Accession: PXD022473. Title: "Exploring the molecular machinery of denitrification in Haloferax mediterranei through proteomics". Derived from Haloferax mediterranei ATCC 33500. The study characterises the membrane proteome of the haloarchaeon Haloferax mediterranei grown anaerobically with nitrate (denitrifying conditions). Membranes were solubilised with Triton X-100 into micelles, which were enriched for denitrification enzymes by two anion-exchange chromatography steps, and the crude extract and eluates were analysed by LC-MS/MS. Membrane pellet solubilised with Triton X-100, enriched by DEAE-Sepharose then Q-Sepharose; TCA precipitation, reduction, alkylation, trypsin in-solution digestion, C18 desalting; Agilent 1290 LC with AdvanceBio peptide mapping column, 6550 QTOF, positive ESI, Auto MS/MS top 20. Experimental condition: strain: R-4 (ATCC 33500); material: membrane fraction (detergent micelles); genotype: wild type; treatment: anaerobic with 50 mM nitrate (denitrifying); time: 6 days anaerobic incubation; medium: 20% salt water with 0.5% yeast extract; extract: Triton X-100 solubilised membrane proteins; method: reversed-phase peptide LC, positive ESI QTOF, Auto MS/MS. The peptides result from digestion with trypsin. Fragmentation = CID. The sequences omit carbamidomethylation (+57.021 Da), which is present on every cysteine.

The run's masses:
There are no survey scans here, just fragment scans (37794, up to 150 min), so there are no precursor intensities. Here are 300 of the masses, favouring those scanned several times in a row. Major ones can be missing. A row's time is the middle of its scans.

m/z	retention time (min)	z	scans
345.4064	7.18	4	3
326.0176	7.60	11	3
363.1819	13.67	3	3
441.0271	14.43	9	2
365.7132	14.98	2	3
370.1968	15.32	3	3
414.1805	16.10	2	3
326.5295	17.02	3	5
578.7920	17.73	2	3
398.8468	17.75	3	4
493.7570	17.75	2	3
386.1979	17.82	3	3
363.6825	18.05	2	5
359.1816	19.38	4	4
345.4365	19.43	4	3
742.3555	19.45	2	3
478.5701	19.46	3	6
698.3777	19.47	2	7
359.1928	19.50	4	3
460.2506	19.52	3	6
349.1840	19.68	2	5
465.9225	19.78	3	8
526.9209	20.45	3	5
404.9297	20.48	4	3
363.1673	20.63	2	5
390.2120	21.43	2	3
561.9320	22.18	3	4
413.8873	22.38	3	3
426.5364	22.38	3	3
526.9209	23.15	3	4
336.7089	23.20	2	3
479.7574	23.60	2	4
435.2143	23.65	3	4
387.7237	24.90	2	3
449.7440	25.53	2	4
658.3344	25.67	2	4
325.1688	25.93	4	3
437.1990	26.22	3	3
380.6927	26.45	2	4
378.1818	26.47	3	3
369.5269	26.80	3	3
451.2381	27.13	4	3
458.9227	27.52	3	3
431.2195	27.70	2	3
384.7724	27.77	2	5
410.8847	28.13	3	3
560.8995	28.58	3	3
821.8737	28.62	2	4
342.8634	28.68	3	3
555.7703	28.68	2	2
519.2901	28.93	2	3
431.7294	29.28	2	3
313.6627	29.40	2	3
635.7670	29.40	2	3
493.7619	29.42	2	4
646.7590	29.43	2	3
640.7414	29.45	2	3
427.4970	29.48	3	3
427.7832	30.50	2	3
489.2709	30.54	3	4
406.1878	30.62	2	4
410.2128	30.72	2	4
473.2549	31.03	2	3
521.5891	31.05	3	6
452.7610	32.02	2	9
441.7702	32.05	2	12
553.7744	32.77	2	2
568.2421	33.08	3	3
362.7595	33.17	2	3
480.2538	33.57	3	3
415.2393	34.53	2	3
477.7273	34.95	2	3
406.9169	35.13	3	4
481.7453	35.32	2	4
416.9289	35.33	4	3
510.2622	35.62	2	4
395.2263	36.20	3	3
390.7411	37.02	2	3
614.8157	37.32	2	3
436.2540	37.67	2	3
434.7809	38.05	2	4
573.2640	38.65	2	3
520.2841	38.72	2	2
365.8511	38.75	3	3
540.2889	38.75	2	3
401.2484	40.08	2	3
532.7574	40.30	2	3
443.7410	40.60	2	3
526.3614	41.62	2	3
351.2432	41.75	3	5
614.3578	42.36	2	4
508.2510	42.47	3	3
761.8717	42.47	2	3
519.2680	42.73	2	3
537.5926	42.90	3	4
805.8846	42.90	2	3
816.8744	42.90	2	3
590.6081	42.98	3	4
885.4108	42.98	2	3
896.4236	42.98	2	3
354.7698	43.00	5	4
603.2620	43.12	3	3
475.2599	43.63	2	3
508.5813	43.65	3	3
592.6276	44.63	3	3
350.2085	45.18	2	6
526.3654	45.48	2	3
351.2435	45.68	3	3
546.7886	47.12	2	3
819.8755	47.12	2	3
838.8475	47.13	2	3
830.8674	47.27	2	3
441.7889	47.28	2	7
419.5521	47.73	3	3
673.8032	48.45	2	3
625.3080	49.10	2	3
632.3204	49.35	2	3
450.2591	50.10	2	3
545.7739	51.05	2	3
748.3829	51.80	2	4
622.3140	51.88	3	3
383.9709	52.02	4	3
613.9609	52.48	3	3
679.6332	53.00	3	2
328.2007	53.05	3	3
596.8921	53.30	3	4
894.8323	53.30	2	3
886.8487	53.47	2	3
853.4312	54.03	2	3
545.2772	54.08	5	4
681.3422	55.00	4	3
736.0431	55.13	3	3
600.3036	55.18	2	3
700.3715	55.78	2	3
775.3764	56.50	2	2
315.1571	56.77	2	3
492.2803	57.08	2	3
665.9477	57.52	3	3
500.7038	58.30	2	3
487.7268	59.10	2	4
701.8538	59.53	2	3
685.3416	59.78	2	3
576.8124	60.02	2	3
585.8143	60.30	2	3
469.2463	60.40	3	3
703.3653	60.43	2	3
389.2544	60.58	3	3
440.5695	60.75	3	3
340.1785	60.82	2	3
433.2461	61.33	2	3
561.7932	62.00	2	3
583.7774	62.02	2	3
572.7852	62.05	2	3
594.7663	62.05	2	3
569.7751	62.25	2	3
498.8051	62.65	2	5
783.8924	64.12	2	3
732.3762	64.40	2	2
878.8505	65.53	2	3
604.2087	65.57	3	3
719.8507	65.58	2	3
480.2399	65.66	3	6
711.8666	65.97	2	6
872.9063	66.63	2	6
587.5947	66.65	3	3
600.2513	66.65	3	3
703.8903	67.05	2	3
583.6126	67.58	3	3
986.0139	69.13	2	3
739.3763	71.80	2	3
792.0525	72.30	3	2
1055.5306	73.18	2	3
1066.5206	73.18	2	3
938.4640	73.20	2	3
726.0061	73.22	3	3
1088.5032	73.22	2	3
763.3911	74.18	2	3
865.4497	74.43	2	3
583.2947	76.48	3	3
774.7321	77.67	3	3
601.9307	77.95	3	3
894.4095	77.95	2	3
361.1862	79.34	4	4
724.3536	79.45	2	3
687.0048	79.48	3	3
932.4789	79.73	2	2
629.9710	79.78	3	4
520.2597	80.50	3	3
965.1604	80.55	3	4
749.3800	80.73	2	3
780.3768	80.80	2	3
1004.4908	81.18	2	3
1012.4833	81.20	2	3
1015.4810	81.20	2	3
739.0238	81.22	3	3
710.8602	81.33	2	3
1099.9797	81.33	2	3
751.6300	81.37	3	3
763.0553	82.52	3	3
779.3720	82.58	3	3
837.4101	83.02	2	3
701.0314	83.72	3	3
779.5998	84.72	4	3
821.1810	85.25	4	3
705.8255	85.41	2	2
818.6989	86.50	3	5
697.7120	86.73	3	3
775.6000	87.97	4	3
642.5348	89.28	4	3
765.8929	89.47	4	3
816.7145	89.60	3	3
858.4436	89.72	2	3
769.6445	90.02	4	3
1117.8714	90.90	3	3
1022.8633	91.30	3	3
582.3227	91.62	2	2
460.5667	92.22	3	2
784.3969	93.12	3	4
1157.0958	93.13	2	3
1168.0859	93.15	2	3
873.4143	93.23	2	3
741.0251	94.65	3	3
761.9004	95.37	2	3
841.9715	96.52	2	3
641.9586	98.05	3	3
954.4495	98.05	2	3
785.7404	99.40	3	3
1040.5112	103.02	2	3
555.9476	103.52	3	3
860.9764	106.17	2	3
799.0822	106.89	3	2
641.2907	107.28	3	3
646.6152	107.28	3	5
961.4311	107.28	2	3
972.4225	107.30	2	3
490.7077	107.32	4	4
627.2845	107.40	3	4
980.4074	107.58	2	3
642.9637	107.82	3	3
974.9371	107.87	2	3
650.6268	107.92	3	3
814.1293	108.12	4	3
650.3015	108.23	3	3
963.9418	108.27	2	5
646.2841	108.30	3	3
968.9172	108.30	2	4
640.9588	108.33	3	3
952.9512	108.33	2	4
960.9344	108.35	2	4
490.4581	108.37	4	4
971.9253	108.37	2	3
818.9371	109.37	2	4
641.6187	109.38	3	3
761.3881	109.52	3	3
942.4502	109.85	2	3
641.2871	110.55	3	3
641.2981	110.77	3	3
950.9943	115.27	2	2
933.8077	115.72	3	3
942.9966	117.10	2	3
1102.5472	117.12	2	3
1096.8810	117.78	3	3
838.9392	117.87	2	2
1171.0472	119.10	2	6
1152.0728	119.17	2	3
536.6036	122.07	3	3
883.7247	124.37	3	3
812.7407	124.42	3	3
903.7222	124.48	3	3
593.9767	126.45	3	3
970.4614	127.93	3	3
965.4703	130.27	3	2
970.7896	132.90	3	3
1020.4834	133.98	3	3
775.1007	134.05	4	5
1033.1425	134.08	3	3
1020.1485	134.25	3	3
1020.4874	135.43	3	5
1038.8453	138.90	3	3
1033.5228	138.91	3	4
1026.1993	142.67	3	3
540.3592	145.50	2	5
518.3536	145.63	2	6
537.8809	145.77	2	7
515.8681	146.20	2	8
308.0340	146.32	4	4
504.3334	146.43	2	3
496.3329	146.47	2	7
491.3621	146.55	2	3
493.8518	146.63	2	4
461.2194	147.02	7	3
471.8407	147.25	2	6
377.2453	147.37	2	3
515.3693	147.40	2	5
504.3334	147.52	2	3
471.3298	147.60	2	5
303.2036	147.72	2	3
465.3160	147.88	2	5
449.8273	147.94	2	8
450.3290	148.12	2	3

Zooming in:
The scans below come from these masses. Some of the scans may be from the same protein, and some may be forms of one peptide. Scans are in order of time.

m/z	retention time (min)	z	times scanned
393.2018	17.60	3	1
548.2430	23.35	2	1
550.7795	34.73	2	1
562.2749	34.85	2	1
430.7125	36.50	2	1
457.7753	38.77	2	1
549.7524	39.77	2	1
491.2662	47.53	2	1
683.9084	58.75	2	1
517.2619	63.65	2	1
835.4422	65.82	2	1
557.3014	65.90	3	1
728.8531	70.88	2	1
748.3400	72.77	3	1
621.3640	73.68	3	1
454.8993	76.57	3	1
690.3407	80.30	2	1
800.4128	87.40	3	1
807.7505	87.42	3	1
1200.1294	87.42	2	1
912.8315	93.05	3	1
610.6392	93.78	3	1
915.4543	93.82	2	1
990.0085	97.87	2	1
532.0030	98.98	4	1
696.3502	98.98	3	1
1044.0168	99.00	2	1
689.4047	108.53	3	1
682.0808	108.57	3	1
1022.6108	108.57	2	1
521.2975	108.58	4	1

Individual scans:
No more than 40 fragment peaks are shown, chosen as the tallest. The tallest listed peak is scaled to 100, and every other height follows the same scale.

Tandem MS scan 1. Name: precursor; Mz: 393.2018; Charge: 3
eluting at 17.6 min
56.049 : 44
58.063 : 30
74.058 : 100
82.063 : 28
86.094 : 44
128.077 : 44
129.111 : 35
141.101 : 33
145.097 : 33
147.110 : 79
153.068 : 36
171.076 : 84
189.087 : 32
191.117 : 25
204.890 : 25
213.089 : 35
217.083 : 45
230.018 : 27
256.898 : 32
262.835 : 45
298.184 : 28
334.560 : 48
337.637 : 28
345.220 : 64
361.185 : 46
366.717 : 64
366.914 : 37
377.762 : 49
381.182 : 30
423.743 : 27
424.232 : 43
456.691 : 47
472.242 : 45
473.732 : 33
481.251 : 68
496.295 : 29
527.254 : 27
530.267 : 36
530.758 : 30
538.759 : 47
Fragment ions:
345.220: y(3)
298.184: y(5)(2+)
366.717: y(6)(2+)
423.743: y(8)(2+)
481.251: y(9)(2+)
538.759: y(10)(2+)
217.083: b(2)
472.242: y(9)-18(2+)
189.087: a(2)
86.094: imm. L/I
Assignment: TDDGGHHIGLR (0.90)

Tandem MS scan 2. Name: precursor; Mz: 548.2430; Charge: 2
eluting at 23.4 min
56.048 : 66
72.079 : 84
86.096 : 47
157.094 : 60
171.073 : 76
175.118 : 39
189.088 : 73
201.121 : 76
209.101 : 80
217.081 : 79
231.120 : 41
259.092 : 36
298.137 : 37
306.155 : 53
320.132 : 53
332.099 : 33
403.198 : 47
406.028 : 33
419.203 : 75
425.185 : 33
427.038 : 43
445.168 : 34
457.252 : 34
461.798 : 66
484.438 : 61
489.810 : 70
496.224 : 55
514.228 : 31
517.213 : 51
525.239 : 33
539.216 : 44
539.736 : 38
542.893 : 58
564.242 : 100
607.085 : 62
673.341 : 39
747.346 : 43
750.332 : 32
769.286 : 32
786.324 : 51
Fragment ions:
175.118: y(1)
306.155: y(2)
564.242: y(4)
217.081: b(2)
747.346: y(6)-17
189.088: a(2)
72.079: imm. V
Assignment: TDDTVEEMR (0.90)

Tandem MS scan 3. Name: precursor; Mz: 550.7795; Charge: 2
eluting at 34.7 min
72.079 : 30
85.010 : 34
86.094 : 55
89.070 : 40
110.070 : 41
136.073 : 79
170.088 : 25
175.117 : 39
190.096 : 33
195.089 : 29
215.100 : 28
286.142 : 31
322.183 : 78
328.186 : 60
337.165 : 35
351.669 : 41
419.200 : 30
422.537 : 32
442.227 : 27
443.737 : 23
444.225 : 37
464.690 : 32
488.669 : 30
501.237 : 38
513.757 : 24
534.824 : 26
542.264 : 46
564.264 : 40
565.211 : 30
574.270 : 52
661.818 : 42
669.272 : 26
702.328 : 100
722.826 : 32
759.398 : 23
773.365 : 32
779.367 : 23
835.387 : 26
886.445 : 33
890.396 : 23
Fragment ions:
175.117: y(1)
322.183: y(2)
574.270: y(4)
702.328: y(5)
351.669: y(5)(2+)
773.365: y(6)
886.445: y(7)
443.737: y(7)(2+)
501.237: y(8)(2+)
215.100: b(2)
328.186: b(3)
779.367: b(7)
419.200: y(3)-18
542.264: precursor-17(2+)
72.079: imm. V
86.094: imm. L/I
110.070: imm. H
Assignment: VDLAQHDFR (0.99)

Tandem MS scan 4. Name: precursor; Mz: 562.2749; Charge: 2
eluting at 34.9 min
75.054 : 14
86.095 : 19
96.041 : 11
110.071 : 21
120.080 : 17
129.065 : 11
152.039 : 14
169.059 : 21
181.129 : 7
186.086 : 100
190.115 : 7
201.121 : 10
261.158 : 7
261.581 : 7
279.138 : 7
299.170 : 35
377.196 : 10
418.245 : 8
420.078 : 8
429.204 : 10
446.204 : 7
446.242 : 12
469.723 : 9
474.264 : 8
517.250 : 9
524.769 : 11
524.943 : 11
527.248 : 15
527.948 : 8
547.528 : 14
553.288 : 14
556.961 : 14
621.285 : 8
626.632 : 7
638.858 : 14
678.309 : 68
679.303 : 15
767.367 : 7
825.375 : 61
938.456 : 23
Fragment ions:
621.285: y(5)
678.309: y(6)
825.375: y(7)
938.456: y(8)
186.086: b(2)
299.170: b(3)
446.242: b(4)
169.059: b(2)-17
418.245: a(4)
86.095: imm. L/I
120.080: imm. F
Assignment: GQLFGETSER (0.90)

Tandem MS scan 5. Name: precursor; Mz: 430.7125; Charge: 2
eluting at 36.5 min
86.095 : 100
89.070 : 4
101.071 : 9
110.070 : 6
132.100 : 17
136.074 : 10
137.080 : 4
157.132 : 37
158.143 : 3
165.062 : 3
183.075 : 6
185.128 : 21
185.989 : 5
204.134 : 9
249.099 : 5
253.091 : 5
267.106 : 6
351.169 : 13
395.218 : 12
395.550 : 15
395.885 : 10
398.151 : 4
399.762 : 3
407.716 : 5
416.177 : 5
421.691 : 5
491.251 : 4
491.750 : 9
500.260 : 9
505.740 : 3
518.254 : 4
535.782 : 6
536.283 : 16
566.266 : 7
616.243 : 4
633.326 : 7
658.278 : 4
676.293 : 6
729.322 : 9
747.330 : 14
Fragment ions:
132.100: y(1)
676.293: y(5)
747.330: y(6)
185.128: b(2)
729.322: b(6)
658.278: y(5)-18
157.132: a(2)
249.099: int. EH-18
253.091: int. HD
267.106: int. EH
86.095: imm. L/I
110.070: imm. H
136.074: imm. Y
Assignment: LAEHDYI (0.95)

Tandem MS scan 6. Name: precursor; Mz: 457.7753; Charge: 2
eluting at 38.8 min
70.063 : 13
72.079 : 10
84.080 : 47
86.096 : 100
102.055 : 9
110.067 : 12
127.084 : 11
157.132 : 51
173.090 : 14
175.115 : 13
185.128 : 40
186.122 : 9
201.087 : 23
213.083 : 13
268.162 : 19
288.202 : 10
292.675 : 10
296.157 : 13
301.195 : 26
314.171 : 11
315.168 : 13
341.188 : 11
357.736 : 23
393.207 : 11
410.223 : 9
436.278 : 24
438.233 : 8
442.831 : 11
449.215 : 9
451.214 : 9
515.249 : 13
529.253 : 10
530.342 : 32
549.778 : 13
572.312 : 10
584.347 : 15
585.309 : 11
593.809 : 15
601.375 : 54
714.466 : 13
Fragment ions:
288.202: y(2)
530.342: y(4)
601.375: y(5)
301.195: y(5)(2+)
714.466: y(6)
357.736: y(6)(2+)
201.087: b(2)
314.171: b(3)
584.347: y(5)-17
292.675: y(5)-17(2+)
296.157: b(3)-18
438.233: b(5)-18
102.055: a(1)
173.090: a(2)
185.128: int. AI
86.096: imm. L/I
Assignment: EAIAAK(carb)LR (0.80)

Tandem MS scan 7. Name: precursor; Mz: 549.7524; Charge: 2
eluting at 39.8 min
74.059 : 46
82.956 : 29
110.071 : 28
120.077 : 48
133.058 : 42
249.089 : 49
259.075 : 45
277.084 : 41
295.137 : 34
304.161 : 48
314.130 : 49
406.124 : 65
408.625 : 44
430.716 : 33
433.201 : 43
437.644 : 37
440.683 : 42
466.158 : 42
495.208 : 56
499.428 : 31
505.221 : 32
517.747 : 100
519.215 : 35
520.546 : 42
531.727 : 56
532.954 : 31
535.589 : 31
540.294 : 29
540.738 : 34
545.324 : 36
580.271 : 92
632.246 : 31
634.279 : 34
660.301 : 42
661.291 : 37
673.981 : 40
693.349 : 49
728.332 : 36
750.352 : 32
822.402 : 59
Fragment ions:
304.161: y(2)
433.201: y(3)
580.271: y(4)
693.349: y(5)
822.402: y(6)
277.084: b(2)
406.124: b(3)
519.215: b(4)
259.075: b(2)-18
249.089: a(2)
540.738: precursor-18(2+)
Assignment: M(ox)EELFEER (0.90)

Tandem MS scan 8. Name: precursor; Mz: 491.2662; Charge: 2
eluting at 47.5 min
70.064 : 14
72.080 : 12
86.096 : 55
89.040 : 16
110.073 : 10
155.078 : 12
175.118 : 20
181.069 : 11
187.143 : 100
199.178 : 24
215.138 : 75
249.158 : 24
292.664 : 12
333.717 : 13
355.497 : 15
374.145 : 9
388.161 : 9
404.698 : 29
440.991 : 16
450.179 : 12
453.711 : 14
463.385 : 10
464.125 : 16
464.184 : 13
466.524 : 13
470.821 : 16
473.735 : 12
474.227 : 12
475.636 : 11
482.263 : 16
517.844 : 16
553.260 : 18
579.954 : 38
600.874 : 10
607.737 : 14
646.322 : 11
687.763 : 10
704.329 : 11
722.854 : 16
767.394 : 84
Fragment ions: -
Assignment: unidentified

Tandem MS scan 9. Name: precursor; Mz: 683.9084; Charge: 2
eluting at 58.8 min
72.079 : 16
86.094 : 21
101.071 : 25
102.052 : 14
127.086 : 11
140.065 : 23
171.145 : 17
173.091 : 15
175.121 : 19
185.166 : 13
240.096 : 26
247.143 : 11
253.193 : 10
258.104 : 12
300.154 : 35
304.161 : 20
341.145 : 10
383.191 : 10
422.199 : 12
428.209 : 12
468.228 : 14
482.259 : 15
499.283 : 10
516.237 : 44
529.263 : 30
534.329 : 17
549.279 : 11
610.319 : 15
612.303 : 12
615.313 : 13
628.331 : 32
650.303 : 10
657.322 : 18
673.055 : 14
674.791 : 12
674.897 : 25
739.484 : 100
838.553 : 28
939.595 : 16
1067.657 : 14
Fragment ions:
175.121: y(1)
739.484: y(7)
838.553: y(8)
939.595: y(9)
1067.657: y(10)
534.329: y(10)(2+)
300.154: b(3)
428.209: b(4)
529.263: b(5)
628.331: b(6)
610.319: b(6)-18
674.897: precursor-18(2+)
72.079: imm. V
86.094: imm. L/I
101.071: imm. Q
Assignment: VAEQTVGPVIVVR (0.90)

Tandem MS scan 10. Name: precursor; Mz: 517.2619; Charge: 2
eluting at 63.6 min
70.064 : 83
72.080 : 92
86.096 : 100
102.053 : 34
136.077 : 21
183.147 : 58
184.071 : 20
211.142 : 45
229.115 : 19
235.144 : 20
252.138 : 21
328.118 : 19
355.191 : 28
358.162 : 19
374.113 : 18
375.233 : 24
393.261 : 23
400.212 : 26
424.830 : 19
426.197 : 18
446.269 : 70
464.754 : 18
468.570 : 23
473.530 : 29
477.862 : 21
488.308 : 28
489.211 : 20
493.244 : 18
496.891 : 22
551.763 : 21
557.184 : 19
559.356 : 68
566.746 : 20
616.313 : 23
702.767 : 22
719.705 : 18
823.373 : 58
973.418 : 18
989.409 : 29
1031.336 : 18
Fragment ions: -
Assignment: not identified

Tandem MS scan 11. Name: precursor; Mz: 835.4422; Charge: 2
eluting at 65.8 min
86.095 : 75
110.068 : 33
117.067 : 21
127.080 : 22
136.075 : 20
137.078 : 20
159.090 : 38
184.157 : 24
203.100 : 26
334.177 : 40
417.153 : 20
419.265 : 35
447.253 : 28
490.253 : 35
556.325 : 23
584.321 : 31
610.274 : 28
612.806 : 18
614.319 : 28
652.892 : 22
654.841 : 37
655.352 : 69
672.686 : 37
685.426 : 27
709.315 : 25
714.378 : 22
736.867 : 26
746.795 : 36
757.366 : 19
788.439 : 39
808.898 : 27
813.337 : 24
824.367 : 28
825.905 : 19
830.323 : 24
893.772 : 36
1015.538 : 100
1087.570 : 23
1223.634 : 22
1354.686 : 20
Fragment ions:
490.253: y(5)
1015.538: y(10)
1223.634: y(12)
334.177: b(3)
447.253: b(4)
584.321: b(5)
655.352: b(6)
419.265: a(4)
556.325: a(5)
86.095: imm. L/I
110.068: imm. H
136.075: imm. Y
Assignment: LGYLHAPSDLISQAGK (0.90)

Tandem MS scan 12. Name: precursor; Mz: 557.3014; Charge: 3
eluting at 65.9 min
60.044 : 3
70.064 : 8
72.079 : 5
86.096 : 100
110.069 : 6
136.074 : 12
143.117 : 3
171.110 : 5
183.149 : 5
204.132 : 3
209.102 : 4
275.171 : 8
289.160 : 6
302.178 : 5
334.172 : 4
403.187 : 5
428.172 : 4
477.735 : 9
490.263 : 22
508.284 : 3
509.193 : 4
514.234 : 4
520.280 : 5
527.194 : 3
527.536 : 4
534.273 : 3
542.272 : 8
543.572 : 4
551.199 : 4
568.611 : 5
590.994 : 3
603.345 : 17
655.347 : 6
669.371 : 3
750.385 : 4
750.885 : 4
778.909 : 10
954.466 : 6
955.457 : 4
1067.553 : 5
Same neutral mass as scan 11, in a different charge state and at about the same time. Shared peaks include scan 11's b(3), b(6) and y(5).
Fragment ions:
204.132: y(2)
275.171: y(3)
490.263: y(5)
603.345: y(6)
302.178: y(6)(2+)
508.284: y(10)(2+)
750.385: y(14)(2+)
778.909: y(15)(2+)
171.110: b(2)
334.172: b(3)
655.347: b(6)
954.466: b(9)
477.735: b(9)(2+)
1067.553: b(10)
534.273: b(10)(2+)
143.117: a(2)
209.102: int. HA
60.044: imm. S
70.064: imm. P
86.096: imm. L/I
110.069: imm. H
136.074: imm. Y
750.885: y(14)(2+) isotope
Assignment: LGYLHAPSDLISQAGK (0.99)

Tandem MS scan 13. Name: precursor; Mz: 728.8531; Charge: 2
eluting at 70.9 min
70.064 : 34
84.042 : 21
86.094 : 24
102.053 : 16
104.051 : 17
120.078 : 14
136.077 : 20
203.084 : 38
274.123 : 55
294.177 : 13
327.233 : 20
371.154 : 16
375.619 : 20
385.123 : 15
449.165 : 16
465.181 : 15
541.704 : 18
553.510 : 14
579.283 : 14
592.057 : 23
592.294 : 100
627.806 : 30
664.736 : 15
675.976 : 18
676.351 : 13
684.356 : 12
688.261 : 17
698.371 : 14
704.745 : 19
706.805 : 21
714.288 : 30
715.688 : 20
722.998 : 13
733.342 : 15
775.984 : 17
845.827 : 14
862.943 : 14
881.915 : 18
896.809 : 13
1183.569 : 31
Fragment ions:
684.356: y(6)
1183.569: y(11)
592.294: y(11)(2+)
627.806: y(12)(2+)
203.084: b(2)
274.123: b(3)
371.154: int. APDS
70.064: imm. P
104.051: imm. M
Assignment: MAAPDSTVFSFGAR (0.60)

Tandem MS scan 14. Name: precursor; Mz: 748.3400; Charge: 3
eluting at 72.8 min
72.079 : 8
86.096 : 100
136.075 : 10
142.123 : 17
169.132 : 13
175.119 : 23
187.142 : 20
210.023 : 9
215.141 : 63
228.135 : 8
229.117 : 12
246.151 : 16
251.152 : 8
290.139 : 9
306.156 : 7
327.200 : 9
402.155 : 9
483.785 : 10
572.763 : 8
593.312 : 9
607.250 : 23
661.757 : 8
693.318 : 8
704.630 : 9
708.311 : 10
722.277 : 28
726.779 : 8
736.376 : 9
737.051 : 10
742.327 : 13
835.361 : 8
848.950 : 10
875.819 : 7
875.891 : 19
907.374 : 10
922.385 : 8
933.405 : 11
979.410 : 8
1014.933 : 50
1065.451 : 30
Fragment ions:
175.119: y(1)
607.250: y(5)
722.277: y(6)
835.361: y(7)
922.385: y(8)
979.410: y(9)
875.891: y(16)(2+)
933.405: y(17)(2+)
1014.933: y(18)(2+)
1065.451: y(19)(2+)
215.141: b(2)
402.155: y(3)-17
187.142: a(2)
742.327: precursor-18(3+)
229.117: int. LD
86.096: imm. L/I
136.075: imm. Y
Assignment: ITYDGFEHTSLGSLDGMEDR (0.99)

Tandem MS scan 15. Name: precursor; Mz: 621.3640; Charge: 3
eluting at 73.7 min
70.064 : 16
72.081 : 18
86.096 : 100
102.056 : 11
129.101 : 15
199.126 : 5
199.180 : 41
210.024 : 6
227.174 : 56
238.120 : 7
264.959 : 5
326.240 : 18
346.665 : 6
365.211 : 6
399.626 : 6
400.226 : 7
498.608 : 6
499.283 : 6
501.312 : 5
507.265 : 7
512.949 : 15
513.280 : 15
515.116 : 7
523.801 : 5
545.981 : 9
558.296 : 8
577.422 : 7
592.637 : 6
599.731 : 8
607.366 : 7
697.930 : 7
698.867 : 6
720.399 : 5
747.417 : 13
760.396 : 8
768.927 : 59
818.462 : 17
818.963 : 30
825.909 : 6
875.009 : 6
Fragment ions:
720.399: y(12)(2+)
768.927: y(13)(2+)
818.462: y(14)(2+)
875.009: y(15)(2+)
227.174: b(2)
326.240: b(3)
760.396: y(13)-17(2+)
199.180: a(2)
70.064: imm. P
72.081: imm. V
86.096: imm. L/I
102.056: imm. E
818.963: y(14)(2+) isotope
Assignment: IIVPVKEHINIDTISK(carb) (0.20); IIVPVK(carb)EHINIDTISK (0.15)
Same sequence; the site is what is uncertain.

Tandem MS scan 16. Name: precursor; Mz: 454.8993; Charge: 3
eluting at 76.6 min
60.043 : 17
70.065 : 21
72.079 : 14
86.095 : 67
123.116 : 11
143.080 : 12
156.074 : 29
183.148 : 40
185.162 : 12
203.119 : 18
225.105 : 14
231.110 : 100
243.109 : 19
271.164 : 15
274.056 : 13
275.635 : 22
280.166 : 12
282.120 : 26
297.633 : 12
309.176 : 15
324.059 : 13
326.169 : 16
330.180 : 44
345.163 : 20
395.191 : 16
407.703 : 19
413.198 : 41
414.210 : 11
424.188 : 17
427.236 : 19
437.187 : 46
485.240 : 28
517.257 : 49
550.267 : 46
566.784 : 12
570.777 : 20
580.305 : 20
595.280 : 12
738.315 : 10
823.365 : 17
Fragment ions:
156.074: y(1)
243.109: y(2)
437.187: y(4)
550.267: y(5)
275.635: y(5)(2+)
823.365: y(8)
517.257: y(10)(2+)
566.784: y(11)(2+)
231.110: b(2)
330.180: b(3)
427.236: b(4)
203.119: a(2)
282.120: int. GHS
413.198: int. PLSD
60.043: imm. S
70.065: imm. P
72.079: imm. V
86.095: imm. L/I
Assignment: (+26)-FGVPLSDALGHSH (0.85)

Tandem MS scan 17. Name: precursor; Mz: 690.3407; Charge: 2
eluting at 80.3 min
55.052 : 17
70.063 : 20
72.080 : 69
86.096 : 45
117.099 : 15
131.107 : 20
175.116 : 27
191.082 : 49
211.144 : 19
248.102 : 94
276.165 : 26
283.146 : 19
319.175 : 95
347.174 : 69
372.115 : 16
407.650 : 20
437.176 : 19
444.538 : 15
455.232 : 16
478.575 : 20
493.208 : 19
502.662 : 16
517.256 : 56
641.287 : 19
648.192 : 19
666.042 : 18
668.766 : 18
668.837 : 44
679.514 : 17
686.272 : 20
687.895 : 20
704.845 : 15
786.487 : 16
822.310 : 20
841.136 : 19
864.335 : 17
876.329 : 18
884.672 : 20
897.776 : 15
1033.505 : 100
Fragment ions: -
Assignment: unidentified

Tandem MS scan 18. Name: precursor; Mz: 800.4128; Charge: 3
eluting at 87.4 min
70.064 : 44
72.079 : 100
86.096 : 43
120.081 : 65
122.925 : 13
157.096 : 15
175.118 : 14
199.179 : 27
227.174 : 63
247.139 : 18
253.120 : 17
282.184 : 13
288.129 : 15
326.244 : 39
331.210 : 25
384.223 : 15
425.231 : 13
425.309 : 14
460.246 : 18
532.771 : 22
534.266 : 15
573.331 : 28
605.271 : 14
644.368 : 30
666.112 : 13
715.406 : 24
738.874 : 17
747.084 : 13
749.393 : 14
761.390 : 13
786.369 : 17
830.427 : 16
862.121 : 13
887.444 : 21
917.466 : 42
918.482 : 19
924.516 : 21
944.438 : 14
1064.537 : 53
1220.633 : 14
Fragment ions:
175.118: y(1)
331.210: y(3)
460.246: y(4)
573.331: y(5)
644.368: y(6)
715.406: y(7)
830.427: y(8)
917.466: y(9)
1064.537: y(10)
532.771: y(10)(2+)
1220.633: y(12)
887.444: y(18)(2+)
227.174: b(2)
326.244: b(3)
425.309: b(4)
924.516: b(9)
199.179: a(2)
157.096: int. GV
70.064: imm. P
72.079: imm. V
86.096: imm. L/I
120.081: imm. F
Assignment: LLVVNSPSNPTGGVFSDAALEGVR (0.90)

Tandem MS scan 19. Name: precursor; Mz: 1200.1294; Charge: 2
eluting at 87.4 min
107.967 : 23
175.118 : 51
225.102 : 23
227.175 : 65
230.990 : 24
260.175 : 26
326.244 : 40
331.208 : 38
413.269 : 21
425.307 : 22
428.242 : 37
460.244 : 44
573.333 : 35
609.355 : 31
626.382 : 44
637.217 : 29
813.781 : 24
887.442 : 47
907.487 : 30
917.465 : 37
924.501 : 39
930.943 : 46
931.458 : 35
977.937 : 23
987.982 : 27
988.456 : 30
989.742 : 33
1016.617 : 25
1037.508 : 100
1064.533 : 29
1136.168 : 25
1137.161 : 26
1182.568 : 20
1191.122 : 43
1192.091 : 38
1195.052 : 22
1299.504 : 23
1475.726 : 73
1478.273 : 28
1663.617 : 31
Same neutral mass as scan 18, in a different charge state and at about the same time. The peaks in common include that scan's b(9), y(1), y(3), y(4), y(5), y(9), y(10) and y(18)(2+).
Fragment ions:
175.118: y(1)
331.208: y(3)
460.244: y(4)
573.333: y(5)
917.465: y(9)
1064.533: y(10)
1475.726: y(15)
887.442: y(18)(2+)
930.943: y(19)(2+)
987.982: y(20)(2+)
1037.508: y(21)(2+)
227.175: b(2)
326.244: b(3)
425.307: b(4)
626.382: b(6)
924.501: b(9)
609.355: b(6)-17
907.487: b(9)-17
1191.122: precursor-18(2+)
Assignment: LLVVNSPSNPTGGVFSDAALEGVR (0.99)

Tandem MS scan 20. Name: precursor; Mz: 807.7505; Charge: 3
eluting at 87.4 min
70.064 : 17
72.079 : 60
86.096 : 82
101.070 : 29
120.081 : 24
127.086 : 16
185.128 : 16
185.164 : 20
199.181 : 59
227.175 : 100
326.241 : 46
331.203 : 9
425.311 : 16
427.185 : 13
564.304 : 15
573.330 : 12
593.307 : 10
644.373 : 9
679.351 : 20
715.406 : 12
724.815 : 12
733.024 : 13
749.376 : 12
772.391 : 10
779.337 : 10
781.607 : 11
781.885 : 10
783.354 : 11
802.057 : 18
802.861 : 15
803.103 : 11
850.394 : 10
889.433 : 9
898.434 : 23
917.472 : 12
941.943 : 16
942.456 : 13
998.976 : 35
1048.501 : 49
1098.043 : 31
Fragment ions:
331.203: y(3)
573.330: y(5)
644.373: y(6)
715.406: y(7)
593.307: y(11)(2+)
749.376: y(15)(2+)
898.434: y(18)(2+)
941.943: y(19)(2+)
998.976: y(20)(2+)
1048.501: y(21)(2+)
1098.043: y(22)(2+)
227.175: b(2)
326.241: b(3)
425.311: b(4)
889.433: y(18)-18(2+)
199.181: a(2)
185.128: int. AL
70.064: imm. P
72.079: imm. V
86.096: imm. L/I
120.081: imm. F
Assignment: LLVVNSPSNPTGGVFSDAALEGVR + a sodium ion in place of a proton (+21.982 Da) (site open) (0.40)

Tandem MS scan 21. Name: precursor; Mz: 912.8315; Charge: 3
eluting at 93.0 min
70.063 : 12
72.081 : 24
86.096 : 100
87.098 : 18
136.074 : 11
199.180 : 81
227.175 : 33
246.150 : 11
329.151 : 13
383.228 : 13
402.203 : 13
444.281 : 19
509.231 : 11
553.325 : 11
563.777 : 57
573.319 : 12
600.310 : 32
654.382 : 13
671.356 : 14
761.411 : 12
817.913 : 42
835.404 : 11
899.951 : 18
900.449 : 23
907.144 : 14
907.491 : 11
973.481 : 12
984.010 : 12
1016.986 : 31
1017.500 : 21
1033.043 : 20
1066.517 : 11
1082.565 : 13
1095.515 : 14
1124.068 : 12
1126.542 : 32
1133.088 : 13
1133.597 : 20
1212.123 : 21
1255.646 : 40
Fragment ions:
600.310: y(5)
671.356: y(6)
900.449: y(8)
1126.542: y(10)
563.777: y(10)(2+)
1033.043: y(18)(2+)
1082.565: y(19)(2+)
1133.088: y(20)(2+)
1212.123: y(22)(2+)
1255.646: y(23)(2+)
227.175: b(2)
573.319: b(6)
383.228: b(4)-18
654.382: b(7)-18
199.180: a(2)
907.144: precursor-17(3+)
70.063: imm. P
72.081: imm. V
86.096: imm. L/I
136.074: imm. Y
87.098: imm. L/I isotope
1133.597: y(20)(2+) isotope
Assignment: LLSSATVVLLAYHEIPEQTAPEQAR (0.90)

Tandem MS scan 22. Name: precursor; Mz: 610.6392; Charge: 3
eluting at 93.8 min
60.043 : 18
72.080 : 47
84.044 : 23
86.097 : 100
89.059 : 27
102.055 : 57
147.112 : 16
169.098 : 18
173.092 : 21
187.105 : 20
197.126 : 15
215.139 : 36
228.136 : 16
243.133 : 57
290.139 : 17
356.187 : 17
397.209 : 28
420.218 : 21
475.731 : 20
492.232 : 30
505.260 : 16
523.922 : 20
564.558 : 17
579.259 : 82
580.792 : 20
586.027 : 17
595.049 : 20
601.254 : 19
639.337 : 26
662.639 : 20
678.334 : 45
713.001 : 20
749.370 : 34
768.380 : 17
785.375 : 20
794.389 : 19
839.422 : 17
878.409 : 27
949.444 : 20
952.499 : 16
Fragment ions:
147.112: y(1)
492.232: y(4)
579.259: y(5)
290.139: y(5)(2+)
678.334: y(6)
749.370: y(7)
878.409: y(8)
949.444: y(9)
794.389: y(15)(2+)
243.133: b(2)
639.337: b(6)
768.380: b(7)
952.499: b(9)
785.375: y(15)-18(2+)
215.139: a(2)
169.098: int. PA
397.209: int. PALD
60.043: imm. S
72.080: imm. V
84.044: imm. E-18
86.097: imm. L/I
102.055: imm. E
Assignment: LEPALDELAEAVSDETK (0.99)

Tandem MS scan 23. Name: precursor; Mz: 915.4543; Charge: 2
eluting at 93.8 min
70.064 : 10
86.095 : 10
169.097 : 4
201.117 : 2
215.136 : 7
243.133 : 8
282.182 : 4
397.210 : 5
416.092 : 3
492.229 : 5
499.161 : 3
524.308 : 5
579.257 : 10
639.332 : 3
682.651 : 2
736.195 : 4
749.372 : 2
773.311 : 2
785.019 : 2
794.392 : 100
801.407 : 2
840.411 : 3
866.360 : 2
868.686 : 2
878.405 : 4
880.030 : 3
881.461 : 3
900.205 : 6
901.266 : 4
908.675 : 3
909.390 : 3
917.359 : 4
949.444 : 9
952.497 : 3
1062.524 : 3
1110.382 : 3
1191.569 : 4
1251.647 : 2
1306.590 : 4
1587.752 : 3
The same neutral mass as scan 22, in a different charge state and at about the same time. Shared peaks include scan 22's b(6), b(9), y(4), y(5), y(7), y(8), y(9) and y(15)(2+).
Fragment ions:
492.229: y(4)
579.257: y(5)
749.372: y(7)
878.405: y(8)
949.444: y(9)
1062.524: y(10)
1191.569: y(11)
1306.590: y(12)
1587.752: y(15)
794.392: y(15)(2+)
243.133: b(2)
524.308: b(5)
639.332: b(6)
881.461: b(8)
952.497: b(9)
1251.647: b(12)
215.136: a(2)
169.097: int. PA
282.182: int. PAL
397.210: int. PALD
70.064: imm. P
86.095: imm. L/I
Assignment: LEPALDELAEAVSDETK (0.99)

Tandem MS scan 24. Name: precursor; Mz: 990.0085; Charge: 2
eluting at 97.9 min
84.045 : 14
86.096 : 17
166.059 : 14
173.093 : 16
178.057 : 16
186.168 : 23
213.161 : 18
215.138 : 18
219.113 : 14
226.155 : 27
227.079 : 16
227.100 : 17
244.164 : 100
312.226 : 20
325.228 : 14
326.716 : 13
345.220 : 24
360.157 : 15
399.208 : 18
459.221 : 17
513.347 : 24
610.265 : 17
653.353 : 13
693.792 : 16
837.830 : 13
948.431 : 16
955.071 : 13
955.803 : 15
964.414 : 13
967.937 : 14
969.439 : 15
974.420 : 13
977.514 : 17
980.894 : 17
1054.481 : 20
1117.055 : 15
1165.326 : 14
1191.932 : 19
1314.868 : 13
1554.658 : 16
Fragment ions:
244.164: y(2)
513.347: y(5)
360.157: b(3)
459.221: b(4)
226.155: y(2)-18
84.045: imm. E-18
86.096: imm. L/I
Assignment: DMLVDLLAEHDVDVAVPK (0.60)

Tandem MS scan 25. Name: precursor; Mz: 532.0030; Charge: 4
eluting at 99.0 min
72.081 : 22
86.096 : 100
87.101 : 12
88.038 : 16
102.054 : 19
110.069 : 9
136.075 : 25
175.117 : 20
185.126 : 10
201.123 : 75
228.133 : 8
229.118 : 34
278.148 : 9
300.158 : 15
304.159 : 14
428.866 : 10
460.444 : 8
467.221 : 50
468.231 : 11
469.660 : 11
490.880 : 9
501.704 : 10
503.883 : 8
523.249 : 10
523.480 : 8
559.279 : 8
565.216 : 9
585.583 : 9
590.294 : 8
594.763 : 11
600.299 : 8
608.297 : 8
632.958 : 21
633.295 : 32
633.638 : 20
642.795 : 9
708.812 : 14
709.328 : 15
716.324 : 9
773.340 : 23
Fragment ions:
175.117: y(1)
304.159: y(2)
467.221: y(3)
632.958: y(16)(3+)
229.118: b(2)
300.158: b(3)
708.812: b(13)(2+)
773.340: b(14)(2+)
88.038: a(1)
201.123: a(2)
185.126: int. LA
72.081: imm. V
86.096: imm. L/I
102.054: imm. E
110.069: imm. H
136.075: imm. Y
633.295: y(16)(3+) isotope
Assignment: DLAVEHDIAVISDEIYER, carrying a potassium ion in place of a proton (+37.956 Da) at an undetermined site (0.40)

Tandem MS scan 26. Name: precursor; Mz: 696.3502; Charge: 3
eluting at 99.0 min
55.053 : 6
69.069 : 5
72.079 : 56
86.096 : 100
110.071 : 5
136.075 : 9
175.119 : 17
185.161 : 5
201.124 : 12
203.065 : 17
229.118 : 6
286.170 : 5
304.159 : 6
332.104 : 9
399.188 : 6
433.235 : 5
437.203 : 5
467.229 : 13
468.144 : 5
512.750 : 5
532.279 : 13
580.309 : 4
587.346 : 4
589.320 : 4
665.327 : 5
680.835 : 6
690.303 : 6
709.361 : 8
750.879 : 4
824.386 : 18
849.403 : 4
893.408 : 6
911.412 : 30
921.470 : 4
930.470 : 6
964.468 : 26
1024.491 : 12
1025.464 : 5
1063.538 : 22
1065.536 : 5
Fragment ions:
175.119: y(1)
304.159: y(2)
467.229: y(3)
580.309: y(4)
709.361: y(5)
824.386: y(6)
911.412: y(7)
1024.491: y(8)
512.750: y(8)(2+)
229.118: b(2)
665.327: b(6)
964.468: b(9)
1063.538: b(10)
532.279: b(10)(2+)
893.408: y(7)-18
680.835: b(13)-18(2+)
201.124: a(2)
203.065: int. SD
72.079: imm. V
86.096: imm. L/I
110.071: imm. H
136.075: imm. Y
Assignment: DLAVEHDIAVISDEIYER (0.99)

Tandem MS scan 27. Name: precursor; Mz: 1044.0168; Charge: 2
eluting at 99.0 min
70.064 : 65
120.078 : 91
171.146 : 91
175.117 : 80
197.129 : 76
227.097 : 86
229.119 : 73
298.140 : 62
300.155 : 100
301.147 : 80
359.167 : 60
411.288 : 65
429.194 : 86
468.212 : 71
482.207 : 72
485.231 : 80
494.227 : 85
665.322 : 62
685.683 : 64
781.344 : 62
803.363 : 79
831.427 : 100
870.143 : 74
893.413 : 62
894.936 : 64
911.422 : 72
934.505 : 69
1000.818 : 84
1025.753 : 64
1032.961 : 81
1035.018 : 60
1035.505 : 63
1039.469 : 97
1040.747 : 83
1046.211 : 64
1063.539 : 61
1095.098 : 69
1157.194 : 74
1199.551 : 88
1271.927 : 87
Same neutral mass as scan 26, at another charge and at about the same time. Recurring here: scan 26's b(2), b(6), b(10), y(1) and y(7).
Fragment ions:
175.117: y(1)
911.422: y(7)
229.119: b(2)
300.155: b(3)
665.322: b(6)
1063.539: b(10)
893.413: y(7)-18
1035.018: precursor-18(2+)
1035.505: precursor-17(2+)
Assignment: DLAVEHDIAVISDEIYER (0.90)

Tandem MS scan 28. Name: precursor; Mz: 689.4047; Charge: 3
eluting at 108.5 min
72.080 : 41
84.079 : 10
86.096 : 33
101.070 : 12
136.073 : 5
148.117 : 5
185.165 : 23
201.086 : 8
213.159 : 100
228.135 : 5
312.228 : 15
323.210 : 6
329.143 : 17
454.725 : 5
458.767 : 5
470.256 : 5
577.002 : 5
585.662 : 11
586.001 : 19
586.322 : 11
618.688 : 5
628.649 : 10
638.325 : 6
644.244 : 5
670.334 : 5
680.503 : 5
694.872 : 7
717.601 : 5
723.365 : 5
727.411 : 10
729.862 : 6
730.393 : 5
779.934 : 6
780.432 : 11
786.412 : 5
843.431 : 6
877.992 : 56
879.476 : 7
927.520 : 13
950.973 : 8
Fragment ions:
727.411: y(6)
638.325: y(11)(2+)
694.872: y(12)(2+)
779.934: y(14)(2+)
877.992: y(16)(2+)
585.662: y(16)(3+)
927.520: y(17)(2+)
618.688: y(17)(3+)
213.159: b(2)
312.228: b(3)
185.165: a(2)
228.135: int. QV
72.080: imm. V
86.096: imm. L/I
101.070: imm. Q
586.001: y(16)(3+) isotope
780.432: y(14)(2+) isotope
Assignment: VLVPVAVLEGQVIPDQVIR, carrying a sodium ion in place of a proton (+21.982 Da) at an undetermined site (0.30)

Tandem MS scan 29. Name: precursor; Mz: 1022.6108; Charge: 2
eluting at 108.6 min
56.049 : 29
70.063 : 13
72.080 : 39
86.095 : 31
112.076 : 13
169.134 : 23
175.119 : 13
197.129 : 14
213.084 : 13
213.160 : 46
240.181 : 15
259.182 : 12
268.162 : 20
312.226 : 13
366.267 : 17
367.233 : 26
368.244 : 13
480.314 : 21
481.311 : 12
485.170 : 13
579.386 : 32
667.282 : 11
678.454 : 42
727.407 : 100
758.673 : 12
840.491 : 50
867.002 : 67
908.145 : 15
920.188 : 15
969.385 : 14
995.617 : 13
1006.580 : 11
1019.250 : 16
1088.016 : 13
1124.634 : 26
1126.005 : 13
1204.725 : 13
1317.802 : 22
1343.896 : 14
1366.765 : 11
Fragment ions:
175.119: y(1)
727.407: y(6)
840.491: y(7)
1124.634: y(10)
1366.765: y(12)
867.002: y(16)(2+)
213.160: b(2)
312.226: b(3)
579.386: b(6)
678.454: b(7)
1204.725: b(12)
1317.802: b(13)
169.134: int. VP-28
197.129: int. VP
367.233: int. VPVA
480.314: int. PVAVL
70.063: imm. P
72.080: imm. V
86.095: imm. L/I
Assignment: VLVPVAVLEGQVIPDQVIR (0.90)

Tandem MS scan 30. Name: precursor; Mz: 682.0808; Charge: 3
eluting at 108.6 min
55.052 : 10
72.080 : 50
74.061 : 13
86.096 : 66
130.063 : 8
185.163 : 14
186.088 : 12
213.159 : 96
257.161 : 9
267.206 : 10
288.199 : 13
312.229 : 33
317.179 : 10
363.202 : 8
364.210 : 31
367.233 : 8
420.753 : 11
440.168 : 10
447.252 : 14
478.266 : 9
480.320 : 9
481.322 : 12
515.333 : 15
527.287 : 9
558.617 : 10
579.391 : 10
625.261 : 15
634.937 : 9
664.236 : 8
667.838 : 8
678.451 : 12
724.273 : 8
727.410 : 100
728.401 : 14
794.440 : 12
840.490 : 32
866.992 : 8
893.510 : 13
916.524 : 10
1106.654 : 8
The same neutral mass as scan 29, in a different charge state and at about the same time. Recurring here: that scan's b(2), b(3), b(6), b(7), y(6), y(7) and y(16)(2+).
Fragment ions:
288.199: y(2)
515.333: y(4)
727.410: y(6)
364.210: y(6)(2+)
840.490: y(7)
420.753: y(7)(2+)
866.992: y(16)(2+)
916.524: y(17)(2+)
213.159: b(2)
312.229: b(3)
579.391: b(6)
678.451: b(7)
1106.654: y(10)-18
185.163: a(2)
186.088: int. GQ
367.233: int. VPVA
480.320: int. PVAVL
72.080: imm. V
86.096: imm. L/I
Assignment: VLVPVAVLEGQVIPDQVIR (0.90)

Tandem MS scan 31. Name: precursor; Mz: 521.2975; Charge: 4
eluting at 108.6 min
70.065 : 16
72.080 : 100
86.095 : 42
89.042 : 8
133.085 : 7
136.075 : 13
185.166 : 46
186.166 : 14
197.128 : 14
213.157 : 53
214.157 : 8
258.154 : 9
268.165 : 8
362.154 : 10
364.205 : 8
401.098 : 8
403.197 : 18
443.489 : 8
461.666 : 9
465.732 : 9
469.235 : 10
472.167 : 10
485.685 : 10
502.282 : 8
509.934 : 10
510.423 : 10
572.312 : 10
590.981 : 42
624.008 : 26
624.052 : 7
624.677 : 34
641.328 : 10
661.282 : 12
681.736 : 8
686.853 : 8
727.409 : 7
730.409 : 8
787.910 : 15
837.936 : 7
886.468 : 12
Fragment ions: -
Assignment: unknown

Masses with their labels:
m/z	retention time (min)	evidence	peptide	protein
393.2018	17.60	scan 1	TDDGGHHIGLR	pncB
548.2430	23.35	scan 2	TDDTVEEMR	avtA
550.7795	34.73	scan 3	VDLAQHDFR	avtA
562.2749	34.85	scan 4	GQLFGETSER	Universal stress protein (I3RAM2)
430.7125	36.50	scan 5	LAEHDYI	avtA
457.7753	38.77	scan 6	EAIAAK(carb)LR (uncertain)	avtA, if the peptide is right
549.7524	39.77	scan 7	M(ox)EELFEER	Uncharacterized protein (I3R3A8)
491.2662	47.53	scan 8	no label	-
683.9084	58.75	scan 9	VAEQTVGPVIVVR	Universal stress protein (I3RAM2)
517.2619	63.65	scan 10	no label	-
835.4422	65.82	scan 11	LGYLHAPSDLISQAGK	avtA
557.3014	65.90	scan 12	LGYLHAPSDLISQAGK	avtA
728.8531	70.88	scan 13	MAAPDSTVFSFGAR (uncertain)	pncB, if the peptide is right
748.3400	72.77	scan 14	ITYDGFEHTSLGSLDGMEDR	avtA
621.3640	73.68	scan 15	IIVPVKEHINIDTISK(carb) (only a guess)	Universal stress protein (I3RAM2), if the peptide is right
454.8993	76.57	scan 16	(+26)-FGVPLSDALGHSH	Uncharacterized protein (I3R3A8)
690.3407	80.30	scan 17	no label	-
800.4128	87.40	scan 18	LLVVNSPSNPTGGVFSDAALEGVR	avtA
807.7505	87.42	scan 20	LLVVNSPSNPTGGVFSDAALEGVR with a sodium ion in place of a proton (+21.982 Da) (unlocalised) (only a guess)	avtA, if the peptide is right
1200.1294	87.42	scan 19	LLVVNSPSNPTGGVFSDAALEGVR	avtA
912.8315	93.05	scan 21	LLSSATVVLLAYHEIPEQTAPEQAR	Universal stress protein (I3RAM2)
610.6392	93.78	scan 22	LEPALDELAEAVSDETK	avtA
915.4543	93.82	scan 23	LEPALDELAEAVSDETK	avtA
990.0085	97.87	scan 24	DMLVDLLAEHDVDVAVPK (uncertain)	avtA, if the peptide is right
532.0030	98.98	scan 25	DLAVEHDIAVISDEIYER and a potassium ion in place of a proton (+37.956 Da), position not fixed by the fragments (only a guess)	avtA, if the peptide is right
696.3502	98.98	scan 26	DLAVEHDIAVISDEIYER	avtA
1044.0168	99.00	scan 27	DLAVEHDIAVISDEIYER	avtA
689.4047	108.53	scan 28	VLVPVAVLEGQVIPDQVIR, carrying a sodium ion in place of a proton (+21.982 Da) at an undetermined site (only a guess)	Universal stress protein (I3RAM2), if the peptide is right
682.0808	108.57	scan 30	VLVPVAVLEGQVIPDQVIR	Universal stress protein (I3RAM2)
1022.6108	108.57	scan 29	VLVPVAVLEGQVIPDQVIR	Universal stress protein (I3RAM2)
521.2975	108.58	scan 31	no label	-

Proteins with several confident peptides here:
- Scans 2, 3, 5, 11, 12, 14, 18, 19, 22, 23, 26 and 27: 8 peptides of Aminotransferase (avtA, I3R379). These scans cover residues 142-229, 247-262, 287-295 and 378-384 of its 384 residues. Scans 6, 20, 24 and 25 may belong here too.
- Scans 4, 9, 21, 29 and 30: 4 peptides of Universal stress protein (HFX_6158, I3RAM2). These scans cover residues 9-52 and 214-236 of its 281 residues. Scans 15 and 28 may belong here too.
- Scans 7 and 16: 2 peptides of Uncharacterized protein (HFX_1000, I3R3A8). These scans cover residues 74-94 of its 94 residues.